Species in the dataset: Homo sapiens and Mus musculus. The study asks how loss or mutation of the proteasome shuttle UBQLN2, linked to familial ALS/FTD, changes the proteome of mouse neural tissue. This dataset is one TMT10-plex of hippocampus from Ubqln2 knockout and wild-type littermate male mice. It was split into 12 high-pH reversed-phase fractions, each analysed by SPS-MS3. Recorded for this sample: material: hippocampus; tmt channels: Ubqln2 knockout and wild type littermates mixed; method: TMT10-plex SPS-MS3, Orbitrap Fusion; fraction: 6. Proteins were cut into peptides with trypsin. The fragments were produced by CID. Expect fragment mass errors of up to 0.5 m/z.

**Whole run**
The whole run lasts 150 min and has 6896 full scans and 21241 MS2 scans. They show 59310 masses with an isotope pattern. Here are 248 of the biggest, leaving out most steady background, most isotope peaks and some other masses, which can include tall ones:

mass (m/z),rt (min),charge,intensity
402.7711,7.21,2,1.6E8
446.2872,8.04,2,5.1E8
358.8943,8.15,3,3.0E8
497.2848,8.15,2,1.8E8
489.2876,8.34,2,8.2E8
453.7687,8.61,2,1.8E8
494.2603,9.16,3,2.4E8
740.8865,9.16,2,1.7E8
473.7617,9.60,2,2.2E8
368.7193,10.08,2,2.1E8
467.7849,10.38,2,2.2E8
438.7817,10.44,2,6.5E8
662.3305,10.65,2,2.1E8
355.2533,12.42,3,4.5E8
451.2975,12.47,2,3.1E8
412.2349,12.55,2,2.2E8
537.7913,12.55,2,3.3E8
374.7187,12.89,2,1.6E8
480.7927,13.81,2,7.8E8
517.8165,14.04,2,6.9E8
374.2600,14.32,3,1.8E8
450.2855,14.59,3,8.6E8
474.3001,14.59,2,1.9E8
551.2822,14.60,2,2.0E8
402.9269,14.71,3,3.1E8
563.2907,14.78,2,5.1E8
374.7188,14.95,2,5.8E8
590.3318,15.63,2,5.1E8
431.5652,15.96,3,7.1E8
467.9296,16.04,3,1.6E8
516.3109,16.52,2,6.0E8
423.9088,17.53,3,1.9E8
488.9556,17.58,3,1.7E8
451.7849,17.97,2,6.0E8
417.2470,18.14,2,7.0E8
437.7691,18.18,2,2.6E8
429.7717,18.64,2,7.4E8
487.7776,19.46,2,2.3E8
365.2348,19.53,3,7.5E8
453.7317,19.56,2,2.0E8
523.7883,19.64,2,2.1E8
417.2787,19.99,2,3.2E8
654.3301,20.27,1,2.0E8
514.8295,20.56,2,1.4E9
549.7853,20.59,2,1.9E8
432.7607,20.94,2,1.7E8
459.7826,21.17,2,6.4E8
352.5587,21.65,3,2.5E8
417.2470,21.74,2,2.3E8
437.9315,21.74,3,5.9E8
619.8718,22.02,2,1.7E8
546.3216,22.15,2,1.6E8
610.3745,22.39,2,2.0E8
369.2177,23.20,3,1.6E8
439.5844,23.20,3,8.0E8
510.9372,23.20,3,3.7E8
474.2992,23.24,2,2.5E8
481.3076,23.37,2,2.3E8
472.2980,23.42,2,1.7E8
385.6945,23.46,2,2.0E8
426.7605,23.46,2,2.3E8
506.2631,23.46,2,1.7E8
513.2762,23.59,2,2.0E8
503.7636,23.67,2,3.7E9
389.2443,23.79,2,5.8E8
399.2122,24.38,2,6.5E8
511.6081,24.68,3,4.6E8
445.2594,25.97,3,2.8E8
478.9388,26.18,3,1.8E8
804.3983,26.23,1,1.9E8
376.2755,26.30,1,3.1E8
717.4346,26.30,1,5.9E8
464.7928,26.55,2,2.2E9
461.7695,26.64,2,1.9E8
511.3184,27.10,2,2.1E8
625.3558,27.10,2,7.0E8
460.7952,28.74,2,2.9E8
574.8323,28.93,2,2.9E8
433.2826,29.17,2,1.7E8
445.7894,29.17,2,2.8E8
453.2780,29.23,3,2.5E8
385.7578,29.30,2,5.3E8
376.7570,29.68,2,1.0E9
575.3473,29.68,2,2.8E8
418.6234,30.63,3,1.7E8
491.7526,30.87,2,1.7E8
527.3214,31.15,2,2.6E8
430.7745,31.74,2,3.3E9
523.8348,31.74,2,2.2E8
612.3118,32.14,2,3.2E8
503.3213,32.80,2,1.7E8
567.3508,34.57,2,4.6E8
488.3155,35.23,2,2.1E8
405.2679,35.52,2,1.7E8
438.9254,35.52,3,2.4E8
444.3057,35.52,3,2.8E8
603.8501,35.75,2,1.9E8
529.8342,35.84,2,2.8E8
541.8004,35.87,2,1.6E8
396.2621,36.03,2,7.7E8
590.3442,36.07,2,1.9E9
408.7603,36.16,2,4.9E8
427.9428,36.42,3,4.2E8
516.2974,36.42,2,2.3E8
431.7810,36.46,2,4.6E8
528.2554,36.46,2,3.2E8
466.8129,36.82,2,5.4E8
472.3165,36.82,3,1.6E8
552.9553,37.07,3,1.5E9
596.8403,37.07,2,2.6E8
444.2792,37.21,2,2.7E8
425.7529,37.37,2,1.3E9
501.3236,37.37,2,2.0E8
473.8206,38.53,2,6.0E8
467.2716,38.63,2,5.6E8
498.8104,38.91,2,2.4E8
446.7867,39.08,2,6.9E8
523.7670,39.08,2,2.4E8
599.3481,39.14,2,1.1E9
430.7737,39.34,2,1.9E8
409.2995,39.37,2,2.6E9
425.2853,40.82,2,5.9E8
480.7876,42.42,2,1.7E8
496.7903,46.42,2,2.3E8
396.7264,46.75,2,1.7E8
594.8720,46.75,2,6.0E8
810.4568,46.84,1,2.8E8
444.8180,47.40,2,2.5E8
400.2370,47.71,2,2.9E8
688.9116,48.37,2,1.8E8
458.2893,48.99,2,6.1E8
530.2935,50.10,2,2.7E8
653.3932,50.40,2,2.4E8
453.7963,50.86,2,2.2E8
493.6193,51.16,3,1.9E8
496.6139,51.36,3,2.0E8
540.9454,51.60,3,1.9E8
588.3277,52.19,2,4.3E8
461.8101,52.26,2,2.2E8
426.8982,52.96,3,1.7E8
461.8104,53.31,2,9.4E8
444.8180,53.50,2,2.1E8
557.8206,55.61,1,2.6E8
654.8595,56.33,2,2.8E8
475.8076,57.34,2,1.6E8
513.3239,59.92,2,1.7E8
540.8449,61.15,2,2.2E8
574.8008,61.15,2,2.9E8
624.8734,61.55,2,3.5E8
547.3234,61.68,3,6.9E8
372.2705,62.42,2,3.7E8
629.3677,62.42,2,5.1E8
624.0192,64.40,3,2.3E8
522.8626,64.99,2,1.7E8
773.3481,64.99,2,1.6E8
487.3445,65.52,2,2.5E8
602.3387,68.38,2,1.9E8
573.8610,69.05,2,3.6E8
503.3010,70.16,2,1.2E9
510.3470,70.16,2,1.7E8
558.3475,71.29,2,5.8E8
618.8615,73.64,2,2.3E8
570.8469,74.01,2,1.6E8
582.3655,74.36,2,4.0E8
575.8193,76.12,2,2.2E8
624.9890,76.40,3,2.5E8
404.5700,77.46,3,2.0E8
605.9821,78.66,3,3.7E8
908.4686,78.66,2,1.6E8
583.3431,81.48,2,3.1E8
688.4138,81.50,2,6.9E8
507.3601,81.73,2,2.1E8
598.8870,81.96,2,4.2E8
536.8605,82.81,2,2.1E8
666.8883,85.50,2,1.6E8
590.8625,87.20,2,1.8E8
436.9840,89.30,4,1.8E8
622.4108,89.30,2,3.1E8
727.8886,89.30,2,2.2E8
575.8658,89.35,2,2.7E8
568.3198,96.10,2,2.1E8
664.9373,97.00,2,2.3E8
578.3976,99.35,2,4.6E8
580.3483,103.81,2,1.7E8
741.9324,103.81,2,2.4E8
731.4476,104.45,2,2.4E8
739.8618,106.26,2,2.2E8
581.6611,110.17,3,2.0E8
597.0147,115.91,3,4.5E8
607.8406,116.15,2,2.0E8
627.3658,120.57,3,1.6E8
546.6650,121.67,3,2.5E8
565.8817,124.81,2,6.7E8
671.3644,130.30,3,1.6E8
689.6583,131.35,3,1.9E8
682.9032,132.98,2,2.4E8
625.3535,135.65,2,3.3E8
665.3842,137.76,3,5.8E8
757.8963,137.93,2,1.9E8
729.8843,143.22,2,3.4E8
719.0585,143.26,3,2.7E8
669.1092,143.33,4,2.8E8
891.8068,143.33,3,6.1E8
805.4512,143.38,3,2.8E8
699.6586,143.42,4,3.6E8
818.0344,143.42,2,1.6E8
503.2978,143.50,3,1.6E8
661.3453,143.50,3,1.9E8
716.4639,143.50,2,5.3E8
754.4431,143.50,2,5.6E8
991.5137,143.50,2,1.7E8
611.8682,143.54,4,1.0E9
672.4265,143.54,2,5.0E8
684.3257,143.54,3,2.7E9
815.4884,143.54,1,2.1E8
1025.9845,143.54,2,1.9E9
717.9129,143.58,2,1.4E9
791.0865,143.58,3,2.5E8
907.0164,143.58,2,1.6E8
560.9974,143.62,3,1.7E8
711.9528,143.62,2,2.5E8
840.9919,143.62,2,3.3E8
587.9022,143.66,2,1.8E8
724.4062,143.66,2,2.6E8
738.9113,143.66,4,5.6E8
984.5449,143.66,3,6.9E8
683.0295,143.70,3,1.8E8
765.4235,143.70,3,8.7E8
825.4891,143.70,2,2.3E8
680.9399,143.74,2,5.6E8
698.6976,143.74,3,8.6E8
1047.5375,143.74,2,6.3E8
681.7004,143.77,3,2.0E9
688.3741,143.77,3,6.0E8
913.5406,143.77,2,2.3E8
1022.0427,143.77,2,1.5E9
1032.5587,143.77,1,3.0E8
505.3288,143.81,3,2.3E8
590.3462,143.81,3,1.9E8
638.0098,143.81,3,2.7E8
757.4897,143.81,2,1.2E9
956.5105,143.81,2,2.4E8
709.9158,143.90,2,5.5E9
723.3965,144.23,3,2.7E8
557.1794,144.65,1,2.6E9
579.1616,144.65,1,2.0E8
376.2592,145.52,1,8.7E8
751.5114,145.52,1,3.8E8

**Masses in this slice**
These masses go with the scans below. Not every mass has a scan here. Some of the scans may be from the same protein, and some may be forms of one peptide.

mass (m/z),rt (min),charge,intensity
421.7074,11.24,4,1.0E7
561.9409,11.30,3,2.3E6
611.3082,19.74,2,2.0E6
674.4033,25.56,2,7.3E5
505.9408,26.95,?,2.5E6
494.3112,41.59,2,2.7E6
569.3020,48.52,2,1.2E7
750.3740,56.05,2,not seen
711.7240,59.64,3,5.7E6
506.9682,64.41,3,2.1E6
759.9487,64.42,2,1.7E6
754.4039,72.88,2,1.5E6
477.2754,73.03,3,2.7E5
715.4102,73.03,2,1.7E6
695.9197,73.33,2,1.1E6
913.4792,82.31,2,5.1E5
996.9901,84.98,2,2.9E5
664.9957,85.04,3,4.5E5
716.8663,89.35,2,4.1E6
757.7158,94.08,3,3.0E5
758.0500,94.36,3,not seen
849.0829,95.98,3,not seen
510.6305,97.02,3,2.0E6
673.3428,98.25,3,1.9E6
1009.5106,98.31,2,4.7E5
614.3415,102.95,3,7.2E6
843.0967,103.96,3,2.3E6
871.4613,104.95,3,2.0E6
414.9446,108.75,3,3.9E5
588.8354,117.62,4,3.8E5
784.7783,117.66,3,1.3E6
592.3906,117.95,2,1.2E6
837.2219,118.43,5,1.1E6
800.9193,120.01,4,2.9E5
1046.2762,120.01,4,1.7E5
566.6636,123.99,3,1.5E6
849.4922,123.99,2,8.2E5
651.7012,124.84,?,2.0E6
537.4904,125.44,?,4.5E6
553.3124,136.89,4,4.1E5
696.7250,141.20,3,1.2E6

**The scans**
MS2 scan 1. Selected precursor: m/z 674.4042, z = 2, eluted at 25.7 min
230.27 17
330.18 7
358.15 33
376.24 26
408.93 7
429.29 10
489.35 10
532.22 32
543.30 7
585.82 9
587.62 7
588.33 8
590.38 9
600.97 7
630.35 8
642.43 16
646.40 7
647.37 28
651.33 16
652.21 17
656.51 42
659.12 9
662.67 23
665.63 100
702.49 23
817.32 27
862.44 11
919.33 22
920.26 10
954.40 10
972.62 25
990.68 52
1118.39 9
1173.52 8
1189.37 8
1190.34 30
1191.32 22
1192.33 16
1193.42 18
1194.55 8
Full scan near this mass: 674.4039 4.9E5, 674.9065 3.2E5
Annotation: 376.24 y1, 489.35 y2, 590.38 y3, 862.44 y6, 919.33 y7, 990.68 y8, 358.15 b1, 429.29 b2, 543.30 b4, 630.35 b5, 954.40 b8-H2O, 330.18 a1, 972.62 b8 or y8-H2O, 665.63 p-H2O++, 920.26 y7 13C
Putative peptide: [TMT6plex]-QAGGSQTLK[TMT6plex]
Est. probability: 99%
Source protein: Septin-6 (Septin6, Q9R1T4)

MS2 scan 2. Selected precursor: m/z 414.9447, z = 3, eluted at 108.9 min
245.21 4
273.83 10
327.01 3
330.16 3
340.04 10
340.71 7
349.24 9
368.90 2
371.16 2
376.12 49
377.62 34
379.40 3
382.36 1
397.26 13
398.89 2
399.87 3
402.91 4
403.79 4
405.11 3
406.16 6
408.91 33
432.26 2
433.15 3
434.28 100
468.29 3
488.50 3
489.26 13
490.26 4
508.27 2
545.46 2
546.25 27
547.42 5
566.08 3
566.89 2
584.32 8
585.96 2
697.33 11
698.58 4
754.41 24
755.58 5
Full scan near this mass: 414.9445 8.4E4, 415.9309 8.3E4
Annotation: 376.12 y1, 489.26 y2, 245.21 y2++, 546.25 y3, 273.83 y3++, 330.16 y4++, 584.32 b4, 697.33 b5, 349.24 b5++, 754.41 b6, 377.62 b6++, 434.28 b7++, 340.04 b5-H2O++, 408.91 p-H2O+++, 490.26 y2 13C, 547.42 y3 13C, 755.58 b6 13C
Putative peptide: [TMT6plex]-GIPSLGIK[TMT6plex]
Est. probability: 98%
Source protein: UBX domain-containing protein 8 (Ubxn8, Q9QZ49)

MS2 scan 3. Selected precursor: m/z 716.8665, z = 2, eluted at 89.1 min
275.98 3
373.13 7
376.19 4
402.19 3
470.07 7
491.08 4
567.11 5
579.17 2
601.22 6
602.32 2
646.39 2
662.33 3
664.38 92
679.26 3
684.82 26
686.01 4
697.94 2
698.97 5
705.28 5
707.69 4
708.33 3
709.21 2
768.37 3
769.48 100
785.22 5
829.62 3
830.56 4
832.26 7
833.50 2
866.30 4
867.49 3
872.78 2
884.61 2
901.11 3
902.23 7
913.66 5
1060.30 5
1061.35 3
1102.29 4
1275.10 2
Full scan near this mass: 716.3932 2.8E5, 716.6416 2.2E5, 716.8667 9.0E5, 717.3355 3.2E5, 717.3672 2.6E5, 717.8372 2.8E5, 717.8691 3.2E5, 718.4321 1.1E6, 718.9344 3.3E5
Annotation: 275.98 y2, 373.13 y3, 470.07 y4, 567.11 y5, 664.38 y6, 832.26 y8, 601.22 b3, 769.48 b5, 866.30 b6, 1060.30 b8, 707.69 p-H2O++, 602.32 b3 13C, 1061.35 b8 13C
Putative peptide: [TMT6plex]-GWQPAPPPPPC[Carbamidomethyl]
Est. probability: 99%
Source protein: Cholesterol 24-hydroxylase (Cyp46a1, Q9WVK8)

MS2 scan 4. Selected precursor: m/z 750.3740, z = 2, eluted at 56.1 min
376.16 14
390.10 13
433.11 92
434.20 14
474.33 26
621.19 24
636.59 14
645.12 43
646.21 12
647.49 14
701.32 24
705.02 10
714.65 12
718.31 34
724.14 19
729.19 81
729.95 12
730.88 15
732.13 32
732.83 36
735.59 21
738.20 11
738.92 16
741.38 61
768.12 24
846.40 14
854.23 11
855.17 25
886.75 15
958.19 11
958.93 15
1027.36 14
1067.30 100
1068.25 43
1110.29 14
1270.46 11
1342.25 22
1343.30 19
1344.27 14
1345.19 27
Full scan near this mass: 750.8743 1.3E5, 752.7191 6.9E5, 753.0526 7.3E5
Annotation: 376.16 y1, 433.11 y2, 645.12 y4, 732.13 y5, 1110.29 y8, 390.10 b1, 621.19 b3, 768.12 b4, 855.17 b5, 1067.30 b7, 741.38 p-H2O++, 434.20 y2 13C, 646.21 y4 13C, 1068.25 b7 13C
Putative peptide: [TMT6plex]-C[Carbamidomethyl]C[Carbamidomethyl]AFSPDGK[TMT6plex]
Est. probability: 99%
Source protein: Echinoderm microtubule-associated protein-like 6 (Eml6, Q5SQM0)

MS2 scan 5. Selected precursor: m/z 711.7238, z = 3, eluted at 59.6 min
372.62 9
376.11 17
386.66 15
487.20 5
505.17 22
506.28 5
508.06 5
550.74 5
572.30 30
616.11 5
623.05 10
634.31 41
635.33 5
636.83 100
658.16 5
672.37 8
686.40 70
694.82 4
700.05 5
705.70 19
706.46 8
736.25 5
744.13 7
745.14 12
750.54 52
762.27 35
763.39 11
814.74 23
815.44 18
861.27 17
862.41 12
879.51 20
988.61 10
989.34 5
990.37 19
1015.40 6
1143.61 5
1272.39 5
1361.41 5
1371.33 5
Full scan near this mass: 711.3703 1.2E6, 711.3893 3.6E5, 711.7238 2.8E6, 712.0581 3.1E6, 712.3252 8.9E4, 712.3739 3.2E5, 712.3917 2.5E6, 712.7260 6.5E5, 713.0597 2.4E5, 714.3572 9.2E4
Annotation: 376.11 y1, 505.17 y2, 634.31 y3, 762.27 y4, 861.27 y5, 990.37 y6, 386.66 b5++, 1015.40 b8, 508.06 b8++, 1143.61 b9, 572.30 b9++, 1272.39 b10, 636.83 b10++, 686.40 b11++, 750.54 b12++, 814.74 b13++, 879.51 b14++, 487.20 y2-H2O, 550.74 y7-H2O++, 672.37 y10-H2O++, 705.70 p-H2O+++, 506.28 y2 13C, 635.33 y3 13C, 763.39 y4 13C, 862.41 y5 13C
Putative peptide: [TMT6plex]-RGTVEGSVQEVQEEK[TMT6plex]
Est. probability: 99%
Source protein: PHD finger protein 24 (Phf24, Q80TL4)

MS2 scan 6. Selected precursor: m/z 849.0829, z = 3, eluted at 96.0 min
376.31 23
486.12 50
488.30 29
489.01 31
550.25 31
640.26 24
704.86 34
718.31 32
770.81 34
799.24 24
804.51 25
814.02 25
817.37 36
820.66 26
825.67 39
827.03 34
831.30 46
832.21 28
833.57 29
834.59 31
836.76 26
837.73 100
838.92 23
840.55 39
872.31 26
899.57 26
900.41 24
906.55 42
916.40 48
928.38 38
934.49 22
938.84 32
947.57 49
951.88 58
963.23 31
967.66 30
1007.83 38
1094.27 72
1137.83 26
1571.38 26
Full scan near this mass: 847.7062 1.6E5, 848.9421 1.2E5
Annotation: 550.25 y11++, 836.76 y17++, 1094.27 b20++, 1137.83 b21++, 640.26 y6-H2O
Putative peptide: [TMT6plex]-MNSPSQSSPGMNPGQASSVLSPR
Est. probability: 60%
Not ruled out: another sequence or form (confidence 40%)
Source protein: Nuclear receptor coactivator 2 (Ncoa2, Q61026), if the peptide is right

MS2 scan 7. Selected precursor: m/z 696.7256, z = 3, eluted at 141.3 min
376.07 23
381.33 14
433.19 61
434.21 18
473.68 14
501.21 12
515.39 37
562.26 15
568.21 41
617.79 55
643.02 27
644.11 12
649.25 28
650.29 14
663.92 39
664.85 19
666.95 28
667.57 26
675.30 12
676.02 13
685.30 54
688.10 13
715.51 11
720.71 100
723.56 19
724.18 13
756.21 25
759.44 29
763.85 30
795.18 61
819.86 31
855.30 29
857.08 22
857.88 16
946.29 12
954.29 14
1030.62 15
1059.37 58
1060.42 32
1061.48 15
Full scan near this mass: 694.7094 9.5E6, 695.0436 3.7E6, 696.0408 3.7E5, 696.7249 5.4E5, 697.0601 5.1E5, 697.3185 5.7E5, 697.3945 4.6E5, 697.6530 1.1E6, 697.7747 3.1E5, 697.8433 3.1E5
Annotation: 376.07 y1, 433.19 y2, 562.26 y3, 649.25 y4, 515.39 y8++, 946.29 b8, 473.68 b8++, 1059.37 b9, 663.92 b12++, 720.71 b13++, 763.85 b14++, 857.08 b16++, 685.30 b5-H2O, 675.30 a5, 434.21 y2 13C, 650.29 y4 13C, 1060.42 b9 13C
Putative peptide: [TMT6plex]-LSTGDDGALPGLISEGK[TMT6plex]
Est. probability: 90%
Source protein: Consortin (Cnst, Q8CBC4)

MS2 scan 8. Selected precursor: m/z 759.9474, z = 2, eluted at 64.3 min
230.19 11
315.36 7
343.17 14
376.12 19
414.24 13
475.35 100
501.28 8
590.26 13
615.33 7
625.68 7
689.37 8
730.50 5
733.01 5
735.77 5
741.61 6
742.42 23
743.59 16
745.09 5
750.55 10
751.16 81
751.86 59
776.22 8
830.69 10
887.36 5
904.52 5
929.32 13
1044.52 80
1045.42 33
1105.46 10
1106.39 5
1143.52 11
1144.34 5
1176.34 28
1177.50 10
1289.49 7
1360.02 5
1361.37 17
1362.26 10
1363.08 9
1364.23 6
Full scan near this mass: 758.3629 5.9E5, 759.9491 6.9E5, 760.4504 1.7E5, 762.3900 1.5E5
Annotation: 376.12 y1, 475.35 y2, 590.26 y3, 689.37 y4, 776.22 y5, 904.52 y6, 1105.46 y8, 1176.34 y9, 343.17 b1, 414.24 b2, 501.28 b3, 615.33 b4, 929.32 b7, 1044.52 b8, 1143.52 b9, 887.36 y6-NH3, 315.36 a1, 751.16 p-H2O++, 751.86 p-NH3++, 1045.42 b8 13C, 1106.39 y8 13C, 1144.34 b9 13C, 1177.50 y9 13C
Putative peptide: [TMT6plex]-IASNQSVDVK[TMT6plex]
Est. probability: 99%
Source protein: Gag-Pol polyprotein (gag-pro-pol, G4V4Z1)

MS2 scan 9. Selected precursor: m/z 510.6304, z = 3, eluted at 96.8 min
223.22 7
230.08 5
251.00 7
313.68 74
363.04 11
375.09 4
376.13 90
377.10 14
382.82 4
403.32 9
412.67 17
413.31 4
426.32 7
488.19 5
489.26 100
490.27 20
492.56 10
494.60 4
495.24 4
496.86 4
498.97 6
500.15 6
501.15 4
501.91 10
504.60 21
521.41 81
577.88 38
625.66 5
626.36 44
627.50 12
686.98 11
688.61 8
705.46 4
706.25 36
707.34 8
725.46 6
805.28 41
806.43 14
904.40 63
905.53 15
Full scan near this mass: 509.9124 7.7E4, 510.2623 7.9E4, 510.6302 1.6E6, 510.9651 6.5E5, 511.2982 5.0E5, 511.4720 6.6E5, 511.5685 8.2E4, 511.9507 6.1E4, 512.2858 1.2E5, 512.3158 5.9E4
Annotation: 376.13 y1, 489.26 y2, 626.36 y3, 313.68 y3++, 725.46 y4, 363.04 y4++, 412.67 y5++, 706.25 b4, 805.28 b5, 403.32 b5++, 904.40 b6, 521.41 b7++, 577.88 b8++, 504.60 p-H2O+++, 377.10 y1 13C, 490.27 y2 13C, 627.50 y3 13C, 707.34 b4 13C, 806.43 b5 13C, 905.53 b6 13C
Putative peptide: [TMT6plex]-DMTEVVHIK[TMT6plex]
Est. probability: 99%
Source protein: Echinoderm microtubule-associated protein-like 6 (Eml6, Q5SQM0) (or a close relative)

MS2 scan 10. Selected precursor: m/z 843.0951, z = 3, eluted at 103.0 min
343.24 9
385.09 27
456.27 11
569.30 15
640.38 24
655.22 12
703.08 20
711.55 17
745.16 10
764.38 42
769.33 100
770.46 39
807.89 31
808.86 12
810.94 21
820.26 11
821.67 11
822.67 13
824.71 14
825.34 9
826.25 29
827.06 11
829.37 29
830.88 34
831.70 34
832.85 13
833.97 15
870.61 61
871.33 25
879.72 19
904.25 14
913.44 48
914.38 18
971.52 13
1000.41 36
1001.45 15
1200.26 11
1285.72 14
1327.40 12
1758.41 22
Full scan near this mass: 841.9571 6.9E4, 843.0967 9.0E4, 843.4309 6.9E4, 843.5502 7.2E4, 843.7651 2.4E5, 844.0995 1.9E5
Annotation: 769.33 y7, 385.09 y7++, 870.61 y8, 971.52 y9, 1200.26 y11, 764.38 y14++, 807.89 y15++, 703.08 b5, 913.44 b7, 1000.41 b8, 1327.40 b11, 829.37 b14++, 879.72 b15++, 820.26 b14-H2O++, 655.22 y6-NH3 or b11-H2O++, 871.33 b15-H2O++ or b15-NH3++, 770.46 y7 13C, 914.38 b7 13C, 1001.45 b8 13C
Putative peptide: [TMT6plex]-DVATSPISPTENN[Deamidated]TTPPDALTR
Est. probability: 45%
Not ruled out: [TMT6plex]-DVATSPISPTEN[Deamidated]NTTPPDALTR (confidence 40%)
The doubt is over which residue is modified.
Source protein: Serine/threonine-protein kinase PAK 1 (Pak1, O88643)

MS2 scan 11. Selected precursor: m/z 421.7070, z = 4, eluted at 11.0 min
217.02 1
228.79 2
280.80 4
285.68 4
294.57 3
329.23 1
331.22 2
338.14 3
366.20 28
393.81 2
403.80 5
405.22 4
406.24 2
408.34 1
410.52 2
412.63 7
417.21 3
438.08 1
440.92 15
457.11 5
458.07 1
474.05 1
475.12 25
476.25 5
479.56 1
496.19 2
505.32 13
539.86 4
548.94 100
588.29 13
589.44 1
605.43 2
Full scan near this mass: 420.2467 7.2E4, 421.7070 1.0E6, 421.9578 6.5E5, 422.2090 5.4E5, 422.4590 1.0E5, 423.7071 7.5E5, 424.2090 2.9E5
Annotation: 405.22 y6++, 440.92 y7++, 505.32 y8++, 548.94 y9++, 475.12 b3, 588.29 b4, 393.81 b6-H2O++, 366.20 y3-NH3 or y9+++, 476.25 b3 13C, 589.44 b4 13C
Putative peptide: [TMT6plex]-GSTISEAEC[Carbamidomethyl]HHAR
Est. probability: 90%
Source protein: PHD finger protein 24 (Phf24, Q80TL4)

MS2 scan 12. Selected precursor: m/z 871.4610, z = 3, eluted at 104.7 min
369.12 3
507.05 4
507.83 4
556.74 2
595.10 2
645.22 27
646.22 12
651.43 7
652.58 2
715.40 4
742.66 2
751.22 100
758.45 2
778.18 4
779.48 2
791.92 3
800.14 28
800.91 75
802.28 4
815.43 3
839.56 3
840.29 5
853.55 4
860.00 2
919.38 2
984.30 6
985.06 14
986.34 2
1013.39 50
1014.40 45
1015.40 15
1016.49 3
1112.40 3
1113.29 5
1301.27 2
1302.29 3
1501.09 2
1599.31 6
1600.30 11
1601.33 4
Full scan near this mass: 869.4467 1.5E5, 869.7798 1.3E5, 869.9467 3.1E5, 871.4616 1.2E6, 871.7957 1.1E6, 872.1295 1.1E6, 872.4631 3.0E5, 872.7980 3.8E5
Annotation: 645.22 y6, 758.45 y7, 815.43 y8, 1013.39 y10, 1112.40 y11, 778.18 b5, 715.40 b11++, 751.22 b12++, 800.91 b13++, 984.30 b17++, 986.34 b7-NH3, 646.22 y6 13C
Putative peptide: [TMT6plex]-VTTSC[Carbamidomethyl]PQQGLQAVPTGIPASSQR
Est. probability: 90%
Source protein: Reticulon-4 receptor (Rtn4r, Q99PI8)

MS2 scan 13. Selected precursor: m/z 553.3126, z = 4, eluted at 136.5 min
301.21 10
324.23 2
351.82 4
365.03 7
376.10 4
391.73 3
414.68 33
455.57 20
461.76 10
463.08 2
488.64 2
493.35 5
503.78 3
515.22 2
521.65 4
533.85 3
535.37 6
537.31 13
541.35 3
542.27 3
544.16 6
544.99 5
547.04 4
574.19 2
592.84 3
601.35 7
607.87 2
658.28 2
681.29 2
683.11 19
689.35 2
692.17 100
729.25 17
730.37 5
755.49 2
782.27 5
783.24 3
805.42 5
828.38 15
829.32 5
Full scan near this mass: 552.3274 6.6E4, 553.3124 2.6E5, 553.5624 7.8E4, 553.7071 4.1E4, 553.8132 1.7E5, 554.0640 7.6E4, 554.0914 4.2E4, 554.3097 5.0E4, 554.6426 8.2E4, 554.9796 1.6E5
Annotation: 376.10 y1, 601.35 y3, 301.21 y3++, 607.87 y9++, 692.17 y11++, 658.28 b4, 729.25 b5, 828.38 b6, 414.68 b6++, 805.42 b14++, 730.37 b5 13C, 829.32 b6 13C
Putative peptide: [TMT6plex]-DEALAVPAGNPLMTPQK[TMT6plex]
Est. probability: 99%
Source protein: Dedicator of cytokinesis protein 9 (Dock9, Q8BIK4)

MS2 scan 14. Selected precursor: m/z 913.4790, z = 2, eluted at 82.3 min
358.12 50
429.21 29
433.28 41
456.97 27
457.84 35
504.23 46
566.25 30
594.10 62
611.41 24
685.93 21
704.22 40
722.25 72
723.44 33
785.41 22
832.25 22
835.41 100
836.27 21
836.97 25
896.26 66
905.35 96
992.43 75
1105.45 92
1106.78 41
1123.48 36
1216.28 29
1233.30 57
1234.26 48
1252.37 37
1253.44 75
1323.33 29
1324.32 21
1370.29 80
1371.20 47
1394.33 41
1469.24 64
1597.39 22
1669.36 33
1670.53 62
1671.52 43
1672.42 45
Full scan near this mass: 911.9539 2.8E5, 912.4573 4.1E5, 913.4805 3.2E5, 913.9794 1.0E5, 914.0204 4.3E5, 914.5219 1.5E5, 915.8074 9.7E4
Annotation: 785.41 y7, 1252.37 y11, 358.12 b1, 905.35 p-NH3++
Putative peptide: [TMT6plex]-QSEPQEISLPSPER
Est. probability: 60%
Not ruled out: another sequence or form (confidence 40%)
Source protein: Tenascin (Tnc, Q80YX1), if the peptide is right

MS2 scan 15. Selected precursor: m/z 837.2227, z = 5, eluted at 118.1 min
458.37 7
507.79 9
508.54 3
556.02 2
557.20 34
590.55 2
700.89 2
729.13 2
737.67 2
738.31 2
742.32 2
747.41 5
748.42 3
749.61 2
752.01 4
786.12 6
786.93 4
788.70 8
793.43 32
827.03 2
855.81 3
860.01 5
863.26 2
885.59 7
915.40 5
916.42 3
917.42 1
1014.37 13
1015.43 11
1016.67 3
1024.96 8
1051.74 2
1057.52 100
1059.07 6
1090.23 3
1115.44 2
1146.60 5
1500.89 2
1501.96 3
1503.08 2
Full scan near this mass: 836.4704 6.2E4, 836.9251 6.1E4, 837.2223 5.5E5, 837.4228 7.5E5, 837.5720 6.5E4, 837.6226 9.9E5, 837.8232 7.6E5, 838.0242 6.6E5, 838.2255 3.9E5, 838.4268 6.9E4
Annotation: 786.12 y12++, 1024.96 y26+++, 747.41 b5, 915.40 b7, 1014.37 b8, 507.79 b8++, 1146.60 y8-H2O, 748.42 b5 13C, 916.42 b7 13C, 1015.43 b8 13C
Putative peptide: [TMT6plex]-TVSETPAVPPVSEDEDDDDDATPPPVIAPRPEHTK[TMT6plex]
Est. probability: 60%
Not ruled out: another sequence or form (confidence 40%)
Source protein: a variant or close relative of Serine/threonine-protein kinase PAK 1 (Pak1, O88643), if the peptide is right

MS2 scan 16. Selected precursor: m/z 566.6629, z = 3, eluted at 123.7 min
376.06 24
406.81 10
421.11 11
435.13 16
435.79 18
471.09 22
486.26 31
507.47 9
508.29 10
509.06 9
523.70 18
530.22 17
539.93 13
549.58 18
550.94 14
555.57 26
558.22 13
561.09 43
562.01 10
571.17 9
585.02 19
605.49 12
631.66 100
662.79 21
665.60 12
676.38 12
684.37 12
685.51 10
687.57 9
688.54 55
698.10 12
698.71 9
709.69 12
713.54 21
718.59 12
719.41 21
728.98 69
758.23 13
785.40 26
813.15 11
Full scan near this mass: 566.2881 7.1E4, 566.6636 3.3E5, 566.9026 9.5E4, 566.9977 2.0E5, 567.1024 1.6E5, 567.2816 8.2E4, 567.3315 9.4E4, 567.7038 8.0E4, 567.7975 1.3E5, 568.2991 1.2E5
Annotation: 530.22 y4, 684.37 b4, 471.09 b7++, 585.02 b9++, 698.71 b11++, 561.09 p-H2O+++
Putative peptide: [TMT6plex]-ELVLQGADINLQR
Est. probability: 90%
Source protein: Ankyrin repeat domain-containing protein 29 (ANKRD29, Q8N6D5, Homo sapiens)

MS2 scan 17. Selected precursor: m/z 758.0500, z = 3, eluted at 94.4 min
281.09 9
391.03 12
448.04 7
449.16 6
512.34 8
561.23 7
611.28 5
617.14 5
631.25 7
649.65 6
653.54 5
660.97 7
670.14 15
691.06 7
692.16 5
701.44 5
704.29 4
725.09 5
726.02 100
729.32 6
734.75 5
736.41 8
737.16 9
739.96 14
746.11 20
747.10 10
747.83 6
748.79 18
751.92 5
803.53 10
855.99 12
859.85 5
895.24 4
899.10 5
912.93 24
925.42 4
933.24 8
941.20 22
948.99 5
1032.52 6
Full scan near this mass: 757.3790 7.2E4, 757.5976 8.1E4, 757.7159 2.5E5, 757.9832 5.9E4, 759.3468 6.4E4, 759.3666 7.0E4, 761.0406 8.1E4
Annotation: 391.03 y3, 448.04 y4, 561.23 y5, 281.09 y5++, 933.24 y9, 1032.52 y10, 895.24 b7, 670.14 b12++, 855.99 b16++, 912.93 b17++, 941.20 b18++, 729.32 y7-H2O, 611.28 b11-H2O++
Putative peptide: [TMT6plex]-SSPPPLSGASEVDAGELGSER isolated at M+1
Est. probability: 90%
Source protein: Protein C-mannosyl-transferase DPY19L1 (Dpy19l1, A6X919)

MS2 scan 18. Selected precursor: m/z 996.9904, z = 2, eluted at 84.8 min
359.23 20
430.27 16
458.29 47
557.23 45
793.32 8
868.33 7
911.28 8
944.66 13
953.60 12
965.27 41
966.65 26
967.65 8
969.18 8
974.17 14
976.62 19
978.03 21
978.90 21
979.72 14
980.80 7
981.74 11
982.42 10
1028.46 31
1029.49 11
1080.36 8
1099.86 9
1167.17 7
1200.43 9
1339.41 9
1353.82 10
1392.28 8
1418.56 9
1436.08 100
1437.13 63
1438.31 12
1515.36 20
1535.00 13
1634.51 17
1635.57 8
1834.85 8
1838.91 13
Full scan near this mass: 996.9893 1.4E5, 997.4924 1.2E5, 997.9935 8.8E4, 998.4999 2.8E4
Annotation: 793.32 y6, 965.27 y8, 1080.36 y9, 1339.41 y12, 1634.51 y15, 359.23 b1, 458.29 b2, 557.23 b3, 1028.46 b8, 1200.43 b10, 1418.56 y13-H2O, 430.27 a2, 1029.49 b8 13C, 1635.57 y15 13C
Putative peptide: [TMT6plex]-EVVPSTADATWESESR
Est. probability: 99%
Source protein: Neurocan core protein (Ncan, P55066)

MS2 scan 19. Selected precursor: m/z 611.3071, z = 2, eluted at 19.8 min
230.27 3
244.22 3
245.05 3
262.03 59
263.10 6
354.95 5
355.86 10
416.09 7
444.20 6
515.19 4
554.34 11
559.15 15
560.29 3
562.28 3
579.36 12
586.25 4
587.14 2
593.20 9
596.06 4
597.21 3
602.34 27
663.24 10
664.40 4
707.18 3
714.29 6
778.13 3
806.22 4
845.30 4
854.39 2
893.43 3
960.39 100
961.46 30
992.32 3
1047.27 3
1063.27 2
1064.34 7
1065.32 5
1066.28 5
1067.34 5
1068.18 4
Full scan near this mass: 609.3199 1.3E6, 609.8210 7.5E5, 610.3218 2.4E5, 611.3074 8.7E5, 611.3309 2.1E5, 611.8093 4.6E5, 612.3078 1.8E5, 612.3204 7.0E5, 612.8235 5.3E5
Annotation: 262.03 y2, 707.18 y6, 806.22 y7, 416.09 b2, 515.19 b3, 586.25 b4, 714.29 b5, 845.30 b6, 960.39 b7, 1047.27 b8, 602.34 p-H2O++, 961.46 b7 13C
Putative peptide: [TMT6plex]-GEVAQMDSR
Est. probability: 99%
Source protein: Consortin (Cnst, Q8CBC4)

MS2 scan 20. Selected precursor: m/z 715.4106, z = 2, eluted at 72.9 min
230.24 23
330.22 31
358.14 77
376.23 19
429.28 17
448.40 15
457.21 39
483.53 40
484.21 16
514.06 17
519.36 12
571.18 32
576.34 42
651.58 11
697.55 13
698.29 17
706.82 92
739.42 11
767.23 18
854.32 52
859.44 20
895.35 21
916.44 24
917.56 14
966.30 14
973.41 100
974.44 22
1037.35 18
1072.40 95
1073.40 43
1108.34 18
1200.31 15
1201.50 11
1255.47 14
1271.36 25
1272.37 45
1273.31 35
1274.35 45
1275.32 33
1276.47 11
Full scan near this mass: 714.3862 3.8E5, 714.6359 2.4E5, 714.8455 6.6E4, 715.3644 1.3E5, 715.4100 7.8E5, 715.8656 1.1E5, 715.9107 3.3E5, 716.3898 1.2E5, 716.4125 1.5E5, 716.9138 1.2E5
Annotation: 859.44 y8, 916.44 y9, 973.41 y10, 1072.40 y11, 358.14 b1, 457.21 b2, 514.06 b3, 571.18 b4, 767.23 b6, 895.35 b7, 966.30 b8, 1037.35 b9, 1108.34 b10, 1255.47 b11, 330.22 a1, 429.28 a2, 917.56 y9 13C, 974.44 y10 13C, 1073.40 y11 13C
Putative peptide: [TMT6plex]-QVGGPVQAAAFR
Est. probability: 99%
Source protein: Uncharacterized protein C2orf72 homolog (Q9CYS6)

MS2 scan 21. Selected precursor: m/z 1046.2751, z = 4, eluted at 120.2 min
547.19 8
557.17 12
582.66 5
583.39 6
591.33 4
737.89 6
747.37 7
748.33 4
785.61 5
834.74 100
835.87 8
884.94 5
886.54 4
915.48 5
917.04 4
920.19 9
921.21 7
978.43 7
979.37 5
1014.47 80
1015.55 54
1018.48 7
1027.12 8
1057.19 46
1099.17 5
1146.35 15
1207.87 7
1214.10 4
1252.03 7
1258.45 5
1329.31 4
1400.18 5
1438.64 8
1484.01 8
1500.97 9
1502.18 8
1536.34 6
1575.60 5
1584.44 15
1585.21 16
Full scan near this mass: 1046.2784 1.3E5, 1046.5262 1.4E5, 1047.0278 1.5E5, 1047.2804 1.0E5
Annotation: 834.74 y13++, 1438.64 y24++, 1146.35 y30+++, 747.37 b5, 915.48 b7, 1014.47 b8, 1500.97 b27-H2O++, 1057.19 b18++ or y27+++, 1584.44 y27++ or b29-H2O++, 748.33 b5 13C, 1015.55 b8 13C
Putative peptide: [TMT6plex]-TVSETPAVPPVSEDEDDDDDATPPPVIAPRPEHTK[TMT6plex]
Est. probability: 90%
Source protein: a variant or close relative of Serine/threonine-protein kinase PAK 1 (Pak1, O88643)

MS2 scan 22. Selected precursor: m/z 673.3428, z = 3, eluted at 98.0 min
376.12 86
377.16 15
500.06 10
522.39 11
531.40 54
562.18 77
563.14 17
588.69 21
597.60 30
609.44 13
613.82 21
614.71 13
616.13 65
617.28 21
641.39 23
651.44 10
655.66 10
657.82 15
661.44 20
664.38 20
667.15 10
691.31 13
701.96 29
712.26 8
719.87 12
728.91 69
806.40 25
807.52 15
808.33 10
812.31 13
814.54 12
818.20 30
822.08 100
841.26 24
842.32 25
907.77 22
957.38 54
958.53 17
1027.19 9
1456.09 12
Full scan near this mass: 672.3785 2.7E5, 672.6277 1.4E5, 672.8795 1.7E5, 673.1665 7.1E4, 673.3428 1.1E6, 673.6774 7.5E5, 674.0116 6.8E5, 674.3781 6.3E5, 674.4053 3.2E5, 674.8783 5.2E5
Annotation: 376.12 y1, 562.18 y2, 691.31 y3, 806.40 y4, 531.40 y7++, 588.69 y8++, 701.96 y10++, 616.13 b4, 842.32 b6, 957.38 b7, 664.38 b11++, 728.91 b12++, 822.08 b13++, 522.39 y7-H2O++, 597.60 b10-H2O++, 719.87 b12-H2O++, 377.16 y1 13C, 563.14 y2 13C, 617.28 b4 13C, 807.52 y4 13C, 958.53 b7 13C
Putative peptide: [TMT6plex]-SGLEPEDPSADEWK[TMT6plex]
Est. probability: 99%
Source protein: Sorbin and SH3 domain-containing protein 1 (Sorbs1, Q62417)

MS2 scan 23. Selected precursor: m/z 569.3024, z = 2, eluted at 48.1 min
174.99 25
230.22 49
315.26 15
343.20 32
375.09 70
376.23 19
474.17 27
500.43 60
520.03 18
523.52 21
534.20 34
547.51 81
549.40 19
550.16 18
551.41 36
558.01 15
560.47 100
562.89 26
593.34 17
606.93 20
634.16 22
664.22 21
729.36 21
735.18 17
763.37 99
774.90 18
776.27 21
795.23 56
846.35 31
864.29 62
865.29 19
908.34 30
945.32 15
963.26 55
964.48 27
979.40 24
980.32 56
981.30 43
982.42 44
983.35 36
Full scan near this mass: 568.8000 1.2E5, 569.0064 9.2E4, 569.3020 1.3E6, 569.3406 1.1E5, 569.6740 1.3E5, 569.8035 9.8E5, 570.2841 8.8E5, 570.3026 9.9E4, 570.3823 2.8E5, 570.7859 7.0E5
Annotation: 174.99 y1, 375.09 y3, 664.22 y5, 795.23 y6, 343.20 b1, 474.17 b2, 634.16 b3, 763.37 b4, 864.29 b5, 963.26 b6, 945.32 b6-H2O, 315.26 a1, 560.47 p-H2O++, 376.23 y3 13C, 865.29 b5 13C
Putative peptide: [TMT6plex]-LMC[Carbamidomethyl]ETVR
Est. probability: 99%
Source protein: Rap guanine nucleotide exchange factor 2 (Rapgef2, A0A0A6YWG7)

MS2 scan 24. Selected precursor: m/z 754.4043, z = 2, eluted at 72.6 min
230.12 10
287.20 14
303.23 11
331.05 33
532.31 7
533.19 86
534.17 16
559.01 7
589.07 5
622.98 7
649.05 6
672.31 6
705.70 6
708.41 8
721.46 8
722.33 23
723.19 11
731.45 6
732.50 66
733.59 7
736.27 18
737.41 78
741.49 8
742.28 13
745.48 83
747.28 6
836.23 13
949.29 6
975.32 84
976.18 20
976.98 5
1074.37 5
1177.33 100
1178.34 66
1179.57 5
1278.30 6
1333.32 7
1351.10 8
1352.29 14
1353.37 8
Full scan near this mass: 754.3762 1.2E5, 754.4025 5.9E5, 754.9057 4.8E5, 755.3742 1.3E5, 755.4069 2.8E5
Annotation: 533.19 y5, 836.23 y8, 949.29 y9, 1177.33 y11, 589.07 y11++, 331.05 b1, 672.31 b4, 975.32 b7, 1074.37 b8, 742.28 b5-NH3, 303.23 a1, 745.48 p-H2O++, 534.17 y5 13C, 976.18 b7 13C, 1178.34 y11 13C
Putative peptide: [TMT6plex]-TPMLSTDVSTAR
Est. probability: 99%
Source protein: Tenascin (Tnc, Q80YX1)

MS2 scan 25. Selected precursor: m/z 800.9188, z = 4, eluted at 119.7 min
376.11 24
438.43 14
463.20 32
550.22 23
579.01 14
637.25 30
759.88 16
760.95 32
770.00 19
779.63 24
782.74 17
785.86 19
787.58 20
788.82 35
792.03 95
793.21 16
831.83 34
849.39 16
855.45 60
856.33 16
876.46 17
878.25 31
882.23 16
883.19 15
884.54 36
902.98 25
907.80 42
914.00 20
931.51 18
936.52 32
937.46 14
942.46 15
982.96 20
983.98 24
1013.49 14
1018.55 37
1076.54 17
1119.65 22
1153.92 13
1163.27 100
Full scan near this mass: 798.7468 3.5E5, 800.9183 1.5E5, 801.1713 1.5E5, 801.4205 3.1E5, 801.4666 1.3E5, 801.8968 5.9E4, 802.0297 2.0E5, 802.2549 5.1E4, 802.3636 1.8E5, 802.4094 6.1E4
Annotation: 376.11 y1, 463.20 y2, 550.22 y3, 637.25 y4, 876.46 y7, 914.00 y17++, 792.03 y22+++, 849.39 b14++, 878.25 b15++, 982.96 b17++, 1018.55 b18++, 1076.54 b19++, 1119.65 b20++, 1163.27 b21++
Putative peptide: [TMT6plex]-LTEAPSC[Carbamidomethyl]SVSISHVGPIADSSPAASSSK[TMT6plex]
Est. probability: 99%
Source protein: PHD finger protein 24 (Phf24, Q80TL4)

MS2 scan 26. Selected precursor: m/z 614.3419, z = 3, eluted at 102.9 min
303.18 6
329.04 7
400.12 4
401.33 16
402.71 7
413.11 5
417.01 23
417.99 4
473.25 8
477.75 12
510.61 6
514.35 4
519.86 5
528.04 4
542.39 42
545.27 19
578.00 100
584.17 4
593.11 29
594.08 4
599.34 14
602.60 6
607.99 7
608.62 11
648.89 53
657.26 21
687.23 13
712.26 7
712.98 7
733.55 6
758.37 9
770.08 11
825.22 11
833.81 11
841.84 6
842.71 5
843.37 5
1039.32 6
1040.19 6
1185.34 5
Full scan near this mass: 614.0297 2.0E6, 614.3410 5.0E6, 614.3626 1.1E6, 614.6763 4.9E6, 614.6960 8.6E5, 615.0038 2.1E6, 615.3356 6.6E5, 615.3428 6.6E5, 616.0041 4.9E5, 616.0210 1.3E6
Annotation: 303.18 y2, 417.01 y3, 545.27 y4, 687.23 y6, 758.37 y7, 584.17 b3, 712.26 b4, 477.75 b6++, 542.39 b7++, 578.00 b8++, 648.89 b10++, 712.98 b11++, 770.08 b12++, 833.81 b13++, 400.12 y3-NH3, 825.22 b5 or b13-H2O++, 608.62 p-H2O+++, 417.99 y3 13C
Putative peptide: [TMT6plex]-LQLQLEEAAAQNQR
Est. probability: 99%
Source protein: RUN domain-containing protein 3A (Rundc3a, O08576)

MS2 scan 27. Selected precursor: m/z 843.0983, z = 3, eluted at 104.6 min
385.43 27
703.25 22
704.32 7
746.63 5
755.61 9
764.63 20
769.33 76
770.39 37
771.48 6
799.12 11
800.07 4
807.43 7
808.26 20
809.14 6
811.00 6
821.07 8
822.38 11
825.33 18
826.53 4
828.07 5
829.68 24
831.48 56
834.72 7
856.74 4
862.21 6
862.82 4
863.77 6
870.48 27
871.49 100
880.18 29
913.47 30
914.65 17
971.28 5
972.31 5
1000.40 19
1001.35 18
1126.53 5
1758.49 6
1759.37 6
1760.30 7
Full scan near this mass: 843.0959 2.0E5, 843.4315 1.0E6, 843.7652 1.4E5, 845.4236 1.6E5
Annotation: 769.33 y7, 385.43 y7++, 870.48 y8, 971.28 y9, 764.63 y14++, 808.26 y15++, 703.25 b5, 913.47 b7, 1000.40 b8, 829.68 b14++, 880.18 b15++, 1126.53 b20++, 755.61 y14-H2O++ or y14-NH3++, 799.12 y15-H2O++ or y15-NH3++, 704.32 b5 13C, 770.39 y7 13C, 914.65 b7 13C
Putative peptide: [TMT6plex]-DVATSPISPTEN[Deamidated]NTTPPDALTR
Est. probability: 40%
Not ruled out: [TMT6plex]-DVATSPISPTENN[Deamidated]TTPPDALTR (confidence 40%); another sequence or form (confidence 20%)
The doubt is over which residue is modified.
Source protein: Serine/threonine-protein kinase PAK 1 (Pak1, O88643), if the peptide is right

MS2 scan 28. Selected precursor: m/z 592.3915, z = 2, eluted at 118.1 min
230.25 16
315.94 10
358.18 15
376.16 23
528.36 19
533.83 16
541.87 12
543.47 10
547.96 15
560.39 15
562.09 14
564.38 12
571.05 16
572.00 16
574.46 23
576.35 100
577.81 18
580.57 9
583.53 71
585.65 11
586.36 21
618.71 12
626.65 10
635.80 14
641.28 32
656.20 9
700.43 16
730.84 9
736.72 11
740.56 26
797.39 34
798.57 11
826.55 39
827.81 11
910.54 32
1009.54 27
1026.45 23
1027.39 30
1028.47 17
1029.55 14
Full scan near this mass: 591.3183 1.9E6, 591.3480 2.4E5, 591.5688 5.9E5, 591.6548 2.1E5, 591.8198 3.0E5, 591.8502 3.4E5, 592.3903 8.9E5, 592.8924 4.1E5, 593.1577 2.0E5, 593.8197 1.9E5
Annotation: 543.47 y5, 656.20 y6, 826.55 y8, 358.18 b1, 528.36 b3, 641.28 b4, 740.56 b5, 797.39 b6, 910.54 b7, 1009.54 b8, 583.53 p-H2O++, 798.57 b6 13C
Putative peptide: [TMT6plex]-QGLLVGIVR
Est. probability: 99%
Source protein: Double C2-like domain-containing protein beta (Doc2b, P70169)

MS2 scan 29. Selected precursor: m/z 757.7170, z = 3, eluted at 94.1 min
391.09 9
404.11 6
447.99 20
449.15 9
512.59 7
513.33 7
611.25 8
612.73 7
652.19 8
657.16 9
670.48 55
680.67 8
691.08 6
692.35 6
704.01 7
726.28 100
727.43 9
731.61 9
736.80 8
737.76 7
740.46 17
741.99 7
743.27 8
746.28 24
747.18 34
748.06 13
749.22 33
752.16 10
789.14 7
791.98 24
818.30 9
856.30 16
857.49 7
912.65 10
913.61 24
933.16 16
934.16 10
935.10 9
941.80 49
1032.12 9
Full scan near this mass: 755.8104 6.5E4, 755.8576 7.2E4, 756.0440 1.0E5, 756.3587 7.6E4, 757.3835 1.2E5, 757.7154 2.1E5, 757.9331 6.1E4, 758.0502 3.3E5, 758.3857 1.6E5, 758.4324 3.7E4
Annotation: 391.09 y3, 447.99 y4, 747.18 y7, 818.30 y8, 933.16 y9, 404.11 b2, 856.30 b16++, 912.65 b17++, 611.25 b11-H2O++, 748.06 y7 13C, 934.16 y9 13C
Putative peptide: [TMT6plex]-SSPPPLSGASEVDAGELGSER
Est. probability: 90%
Source protein: Protein C-mannosyl-transferase DPY19L1 (Dpy19l1, A6X919)

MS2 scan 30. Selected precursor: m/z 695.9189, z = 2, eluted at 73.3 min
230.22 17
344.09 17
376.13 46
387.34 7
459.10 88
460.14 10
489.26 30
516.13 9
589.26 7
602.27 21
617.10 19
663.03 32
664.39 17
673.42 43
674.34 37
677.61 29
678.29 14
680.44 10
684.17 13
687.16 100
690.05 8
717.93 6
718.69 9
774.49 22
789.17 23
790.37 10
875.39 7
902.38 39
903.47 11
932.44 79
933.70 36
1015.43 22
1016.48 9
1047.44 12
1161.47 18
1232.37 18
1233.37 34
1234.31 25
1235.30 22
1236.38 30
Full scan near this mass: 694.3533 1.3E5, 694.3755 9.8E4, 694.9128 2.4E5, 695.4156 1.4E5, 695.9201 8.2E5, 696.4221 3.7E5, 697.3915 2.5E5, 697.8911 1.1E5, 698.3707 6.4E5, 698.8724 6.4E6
Annotation: 376.13 y1, 489.26 y2, 602.27 y3, 673.42 y4, 774.49 y5, 875.39 y6, 932.44 y7, 1047.44 y8, 344.09 b1, 459.10 b2, 516.13 b3, 617.10 b4, 789.17 b6, 902.38 b7, 1015.43 b8, 589.26 a4, 687.16 p-H2O++, 460.14 b2 13C, 903.47 b7 13C, 1016.48 b8 13C
Putative peptide: [TMT6plex]-NDGTTALLK[TMT6plex]
Est. probability: 99%
Source protein: Ankyrin repeat domain-containing protein 29 (ANKRD29, Q8N6D5, Homo sapiens)

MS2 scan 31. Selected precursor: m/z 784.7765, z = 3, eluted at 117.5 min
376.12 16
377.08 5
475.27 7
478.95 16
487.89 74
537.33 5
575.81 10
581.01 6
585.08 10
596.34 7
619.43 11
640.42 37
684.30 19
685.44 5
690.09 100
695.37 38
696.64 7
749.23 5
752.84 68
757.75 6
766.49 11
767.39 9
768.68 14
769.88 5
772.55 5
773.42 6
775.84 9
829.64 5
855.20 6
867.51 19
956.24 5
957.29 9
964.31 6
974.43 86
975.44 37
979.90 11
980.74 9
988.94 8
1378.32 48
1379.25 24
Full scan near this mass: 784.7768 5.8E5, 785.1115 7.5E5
Annotation: 376.12 y1, 475.27 y2, 619.43 y4, 974.43 y8, 487.89 y8++, 537.33 y9++, 829.64 y15++, 596.34 b4, 695.37 b5, 964.31 b8, 575.81 b10++, 640.42 b11++, 690.09 b12++, 867.51 b16++, 988.94 b19++, 757.75 b14-H2O++, 979.90 b19-H2O++, 377.08 y1 13C, 975.44 y8 13C
Putative peptide: [TMT6plex]-GPIVVPTAGEEVPGNSGSVK[TMT6plex]
Est. probability: 90%
Source protein: Cytosolic carboxypeptidase 1 (Agtpbp1, Q641K1)

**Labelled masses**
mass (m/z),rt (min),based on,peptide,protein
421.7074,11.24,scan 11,[TMT6plex]-GSTISEAEC[Carbamidomethyl]HHAR,Phf24
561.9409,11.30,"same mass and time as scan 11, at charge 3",[TMT6plex]-GSTISEAEC[Carbamidomethyl]HHAR,Phf24
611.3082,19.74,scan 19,[TMT6plex]-GEVAQMDSR,Cnst
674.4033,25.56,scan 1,[TMT6plex]-QAGGSQTLK[TMT6plex],Septin6
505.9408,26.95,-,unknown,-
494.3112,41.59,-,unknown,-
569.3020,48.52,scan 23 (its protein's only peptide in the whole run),[TMT6plex]-LMC[Carbamidomethyl]ETVR,Rapgef2 (rests on one peptide)
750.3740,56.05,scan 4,[TMT6plex]-C[Carbamidomethyl]C[Carbamidomethyl]AFSPDGK[TMT6plex],Eml6
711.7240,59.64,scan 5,[TMT6plex]-RGTVEGSVQEVQEEK[TMT6plex],Phf24
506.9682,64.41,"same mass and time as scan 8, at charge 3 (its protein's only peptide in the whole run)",[TMT6plex]-IASNQSVDVK[TMT6plex],gag-pro-pol (rests on one peptide)
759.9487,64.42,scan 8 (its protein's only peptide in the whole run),[TMT6plex]-IASNQSVDVK[TMT6plex],gag-pro-pol (rests on one peptide)
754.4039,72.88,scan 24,[TMT6plex]-TPMLSTDVSTAR,Tnc
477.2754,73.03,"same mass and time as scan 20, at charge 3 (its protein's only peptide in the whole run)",[TMT6plex]-QVGGPVQAAAFR,Uncharacterized protein C2orf72 homolog (Q9CYS6) (rests on one peptide)
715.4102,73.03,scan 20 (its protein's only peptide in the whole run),[TMT6plex]-QVGGPVQAAAFR,Uncharacterized protein C2orf72 homolog (Q9CYS6) (rests on one peptide)
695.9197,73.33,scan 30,[TMT6plex]-NDGTTALLK[TMT6plex],ANKRD29
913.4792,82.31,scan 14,[TMT6plex]-QSEPQEISLPSPER (uncertain),"Tnc, if the peptide is right"
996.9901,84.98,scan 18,[TMT6plex]-EVVPSTADATWESESR,Ncan
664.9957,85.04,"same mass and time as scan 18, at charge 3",[TMT6plex]-EVVPSTADATWESESR,Ncan
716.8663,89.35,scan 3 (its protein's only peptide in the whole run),[TMT6plex]-GWQPAPPPPPC[Carbamidomethyl],Cyp46a1 (rests on one peptide)
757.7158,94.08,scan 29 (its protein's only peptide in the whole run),[TMT6plex]-SSPPPLSGASEVDAGELGSER,Dpy19l1 (rests on one peptide)
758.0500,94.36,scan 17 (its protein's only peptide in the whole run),[TMT6plex]-SSPPPLSGASEVDAGELGSER isolated at M+1,Dpy19l1 (rests on one peptide)
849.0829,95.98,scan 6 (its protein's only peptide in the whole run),[TMT6plex]-MNSPSQSSPGMNPGQASSVLSPR (uncertain),"Ncoa2, if the peptide is right (rests on one peptide)"
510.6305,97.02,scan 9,[TMT6plex]-DMTEVVHIK[TMT6plex],Eml6 (or a close relative)
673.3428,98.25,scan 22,[TMT6plex]-SGLEPEDPSADEWK[TMT6plex],Sorbs1
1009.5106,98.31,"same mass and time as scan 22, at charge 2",[TMT6plex]-SGLEPEDPSADEWK[TMT6plex],Sorbs1
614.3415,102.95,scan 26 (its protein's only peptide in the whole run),[TMT6plex]-LQLQLEEAAAQNQR,Rundc3a (rests on one peptide)
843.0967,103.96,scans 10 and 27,[TMT6plex]-DVATSPISPTENN[Deamidated]TTPPDALTR (site uncertain),Pak1
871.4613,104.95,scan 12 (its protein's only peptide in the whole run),[TMT6plex]-VTTSC[Carbamidomethyl]PQQGLQAVPTGIPASSQR,Rtn4r (rests on one peptide)
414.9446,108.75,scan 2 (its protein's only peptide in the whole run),[TMT6plex]-GIPSLGIK[TMT6plex],Ubxn8 (rests on one peptide)
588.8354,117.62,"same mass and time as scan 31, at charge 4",[TMT6plex]-GPIVVPTAGEEVPGNSGSVK[TMT6plex],Agtpbp1
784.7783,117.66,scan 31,[TMT6plex]-GPIVVPTAGEEVPGNSGSVK[TMT6plex],Agtpbp1
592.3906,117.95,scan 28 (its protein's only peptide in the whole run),[TMT6plex]-QGLLVGIVR,Doc2b (rests on one peptide)
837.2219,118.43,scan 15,[TMT6plex]-TVSETPAVPPVSEDEDDDDDATPPPVIAPRPEHTK[TMT6plex] (uncertain),"a variant or close relative of Pak1, if the peptide is right"
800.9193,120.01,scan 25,[TMT6plex]-LTEAPSC[Carbamidomethyl]SVSISHVGPIADSSPAASSSK[TMT6plex],Phf24
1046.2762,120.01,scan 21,[TMT6plex]-TVSETPAVPPVSEDEDDDDDATPPPVIAPRPEHTK[TMT6plex],a variant or close relative of Pak1
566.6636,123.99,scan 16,[TMT6plex]-ELVLQGADINLQR,ANKRD29
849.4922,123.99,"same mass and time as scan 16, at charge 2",[TMT6plex]-ELVLQGADINLQR,ANKRD29
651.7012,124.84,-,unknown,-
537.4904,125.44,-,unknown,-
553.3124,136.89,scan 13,[TMT6plex]-DEALAVPAGNPLMTPQK[TMT6plex],Dock9
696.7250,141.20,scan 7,[TMT6plex]-LSTGDDGALPGLISEGK[TMT6plex],Cnst

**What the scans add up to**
- Scans 4 and 9: 2 peptides of Echinoderm microtubule-associated protein-like 6 (Eml6, Q5SQM0). These scans cover residues 397-405 and 1045-1053 of its 1958 residues. 1 of the peptides could also come from a close relative.
- Scans 5, 11 and 25: 3 peptides of PHD finger protein 24 (Phf24, Q80TL4). These scans cover residues 45-59, 308-320 and 328-355 of its 400 residues.
- Scans 7 and 19: 2 peptides of Consortin (Cnst, Q8CBC4). These scans cover residues 171-179 and 420-436 of its 711 residues.
- Scans 10 and 21: 2 peptides of Serine/threonine-protein kinase PAK 1 (Pak1, O88643) or of its close relatives. Scans 15 and 27 may belong here too.
- Scans 16 and 30: 2 peptides of Ankyrin repeat domain-containing protein 29 (ANKRD29, Q8N6D5, Homo sapiens). These scans cover residues 64-76 and 209-217 of its 301 residues.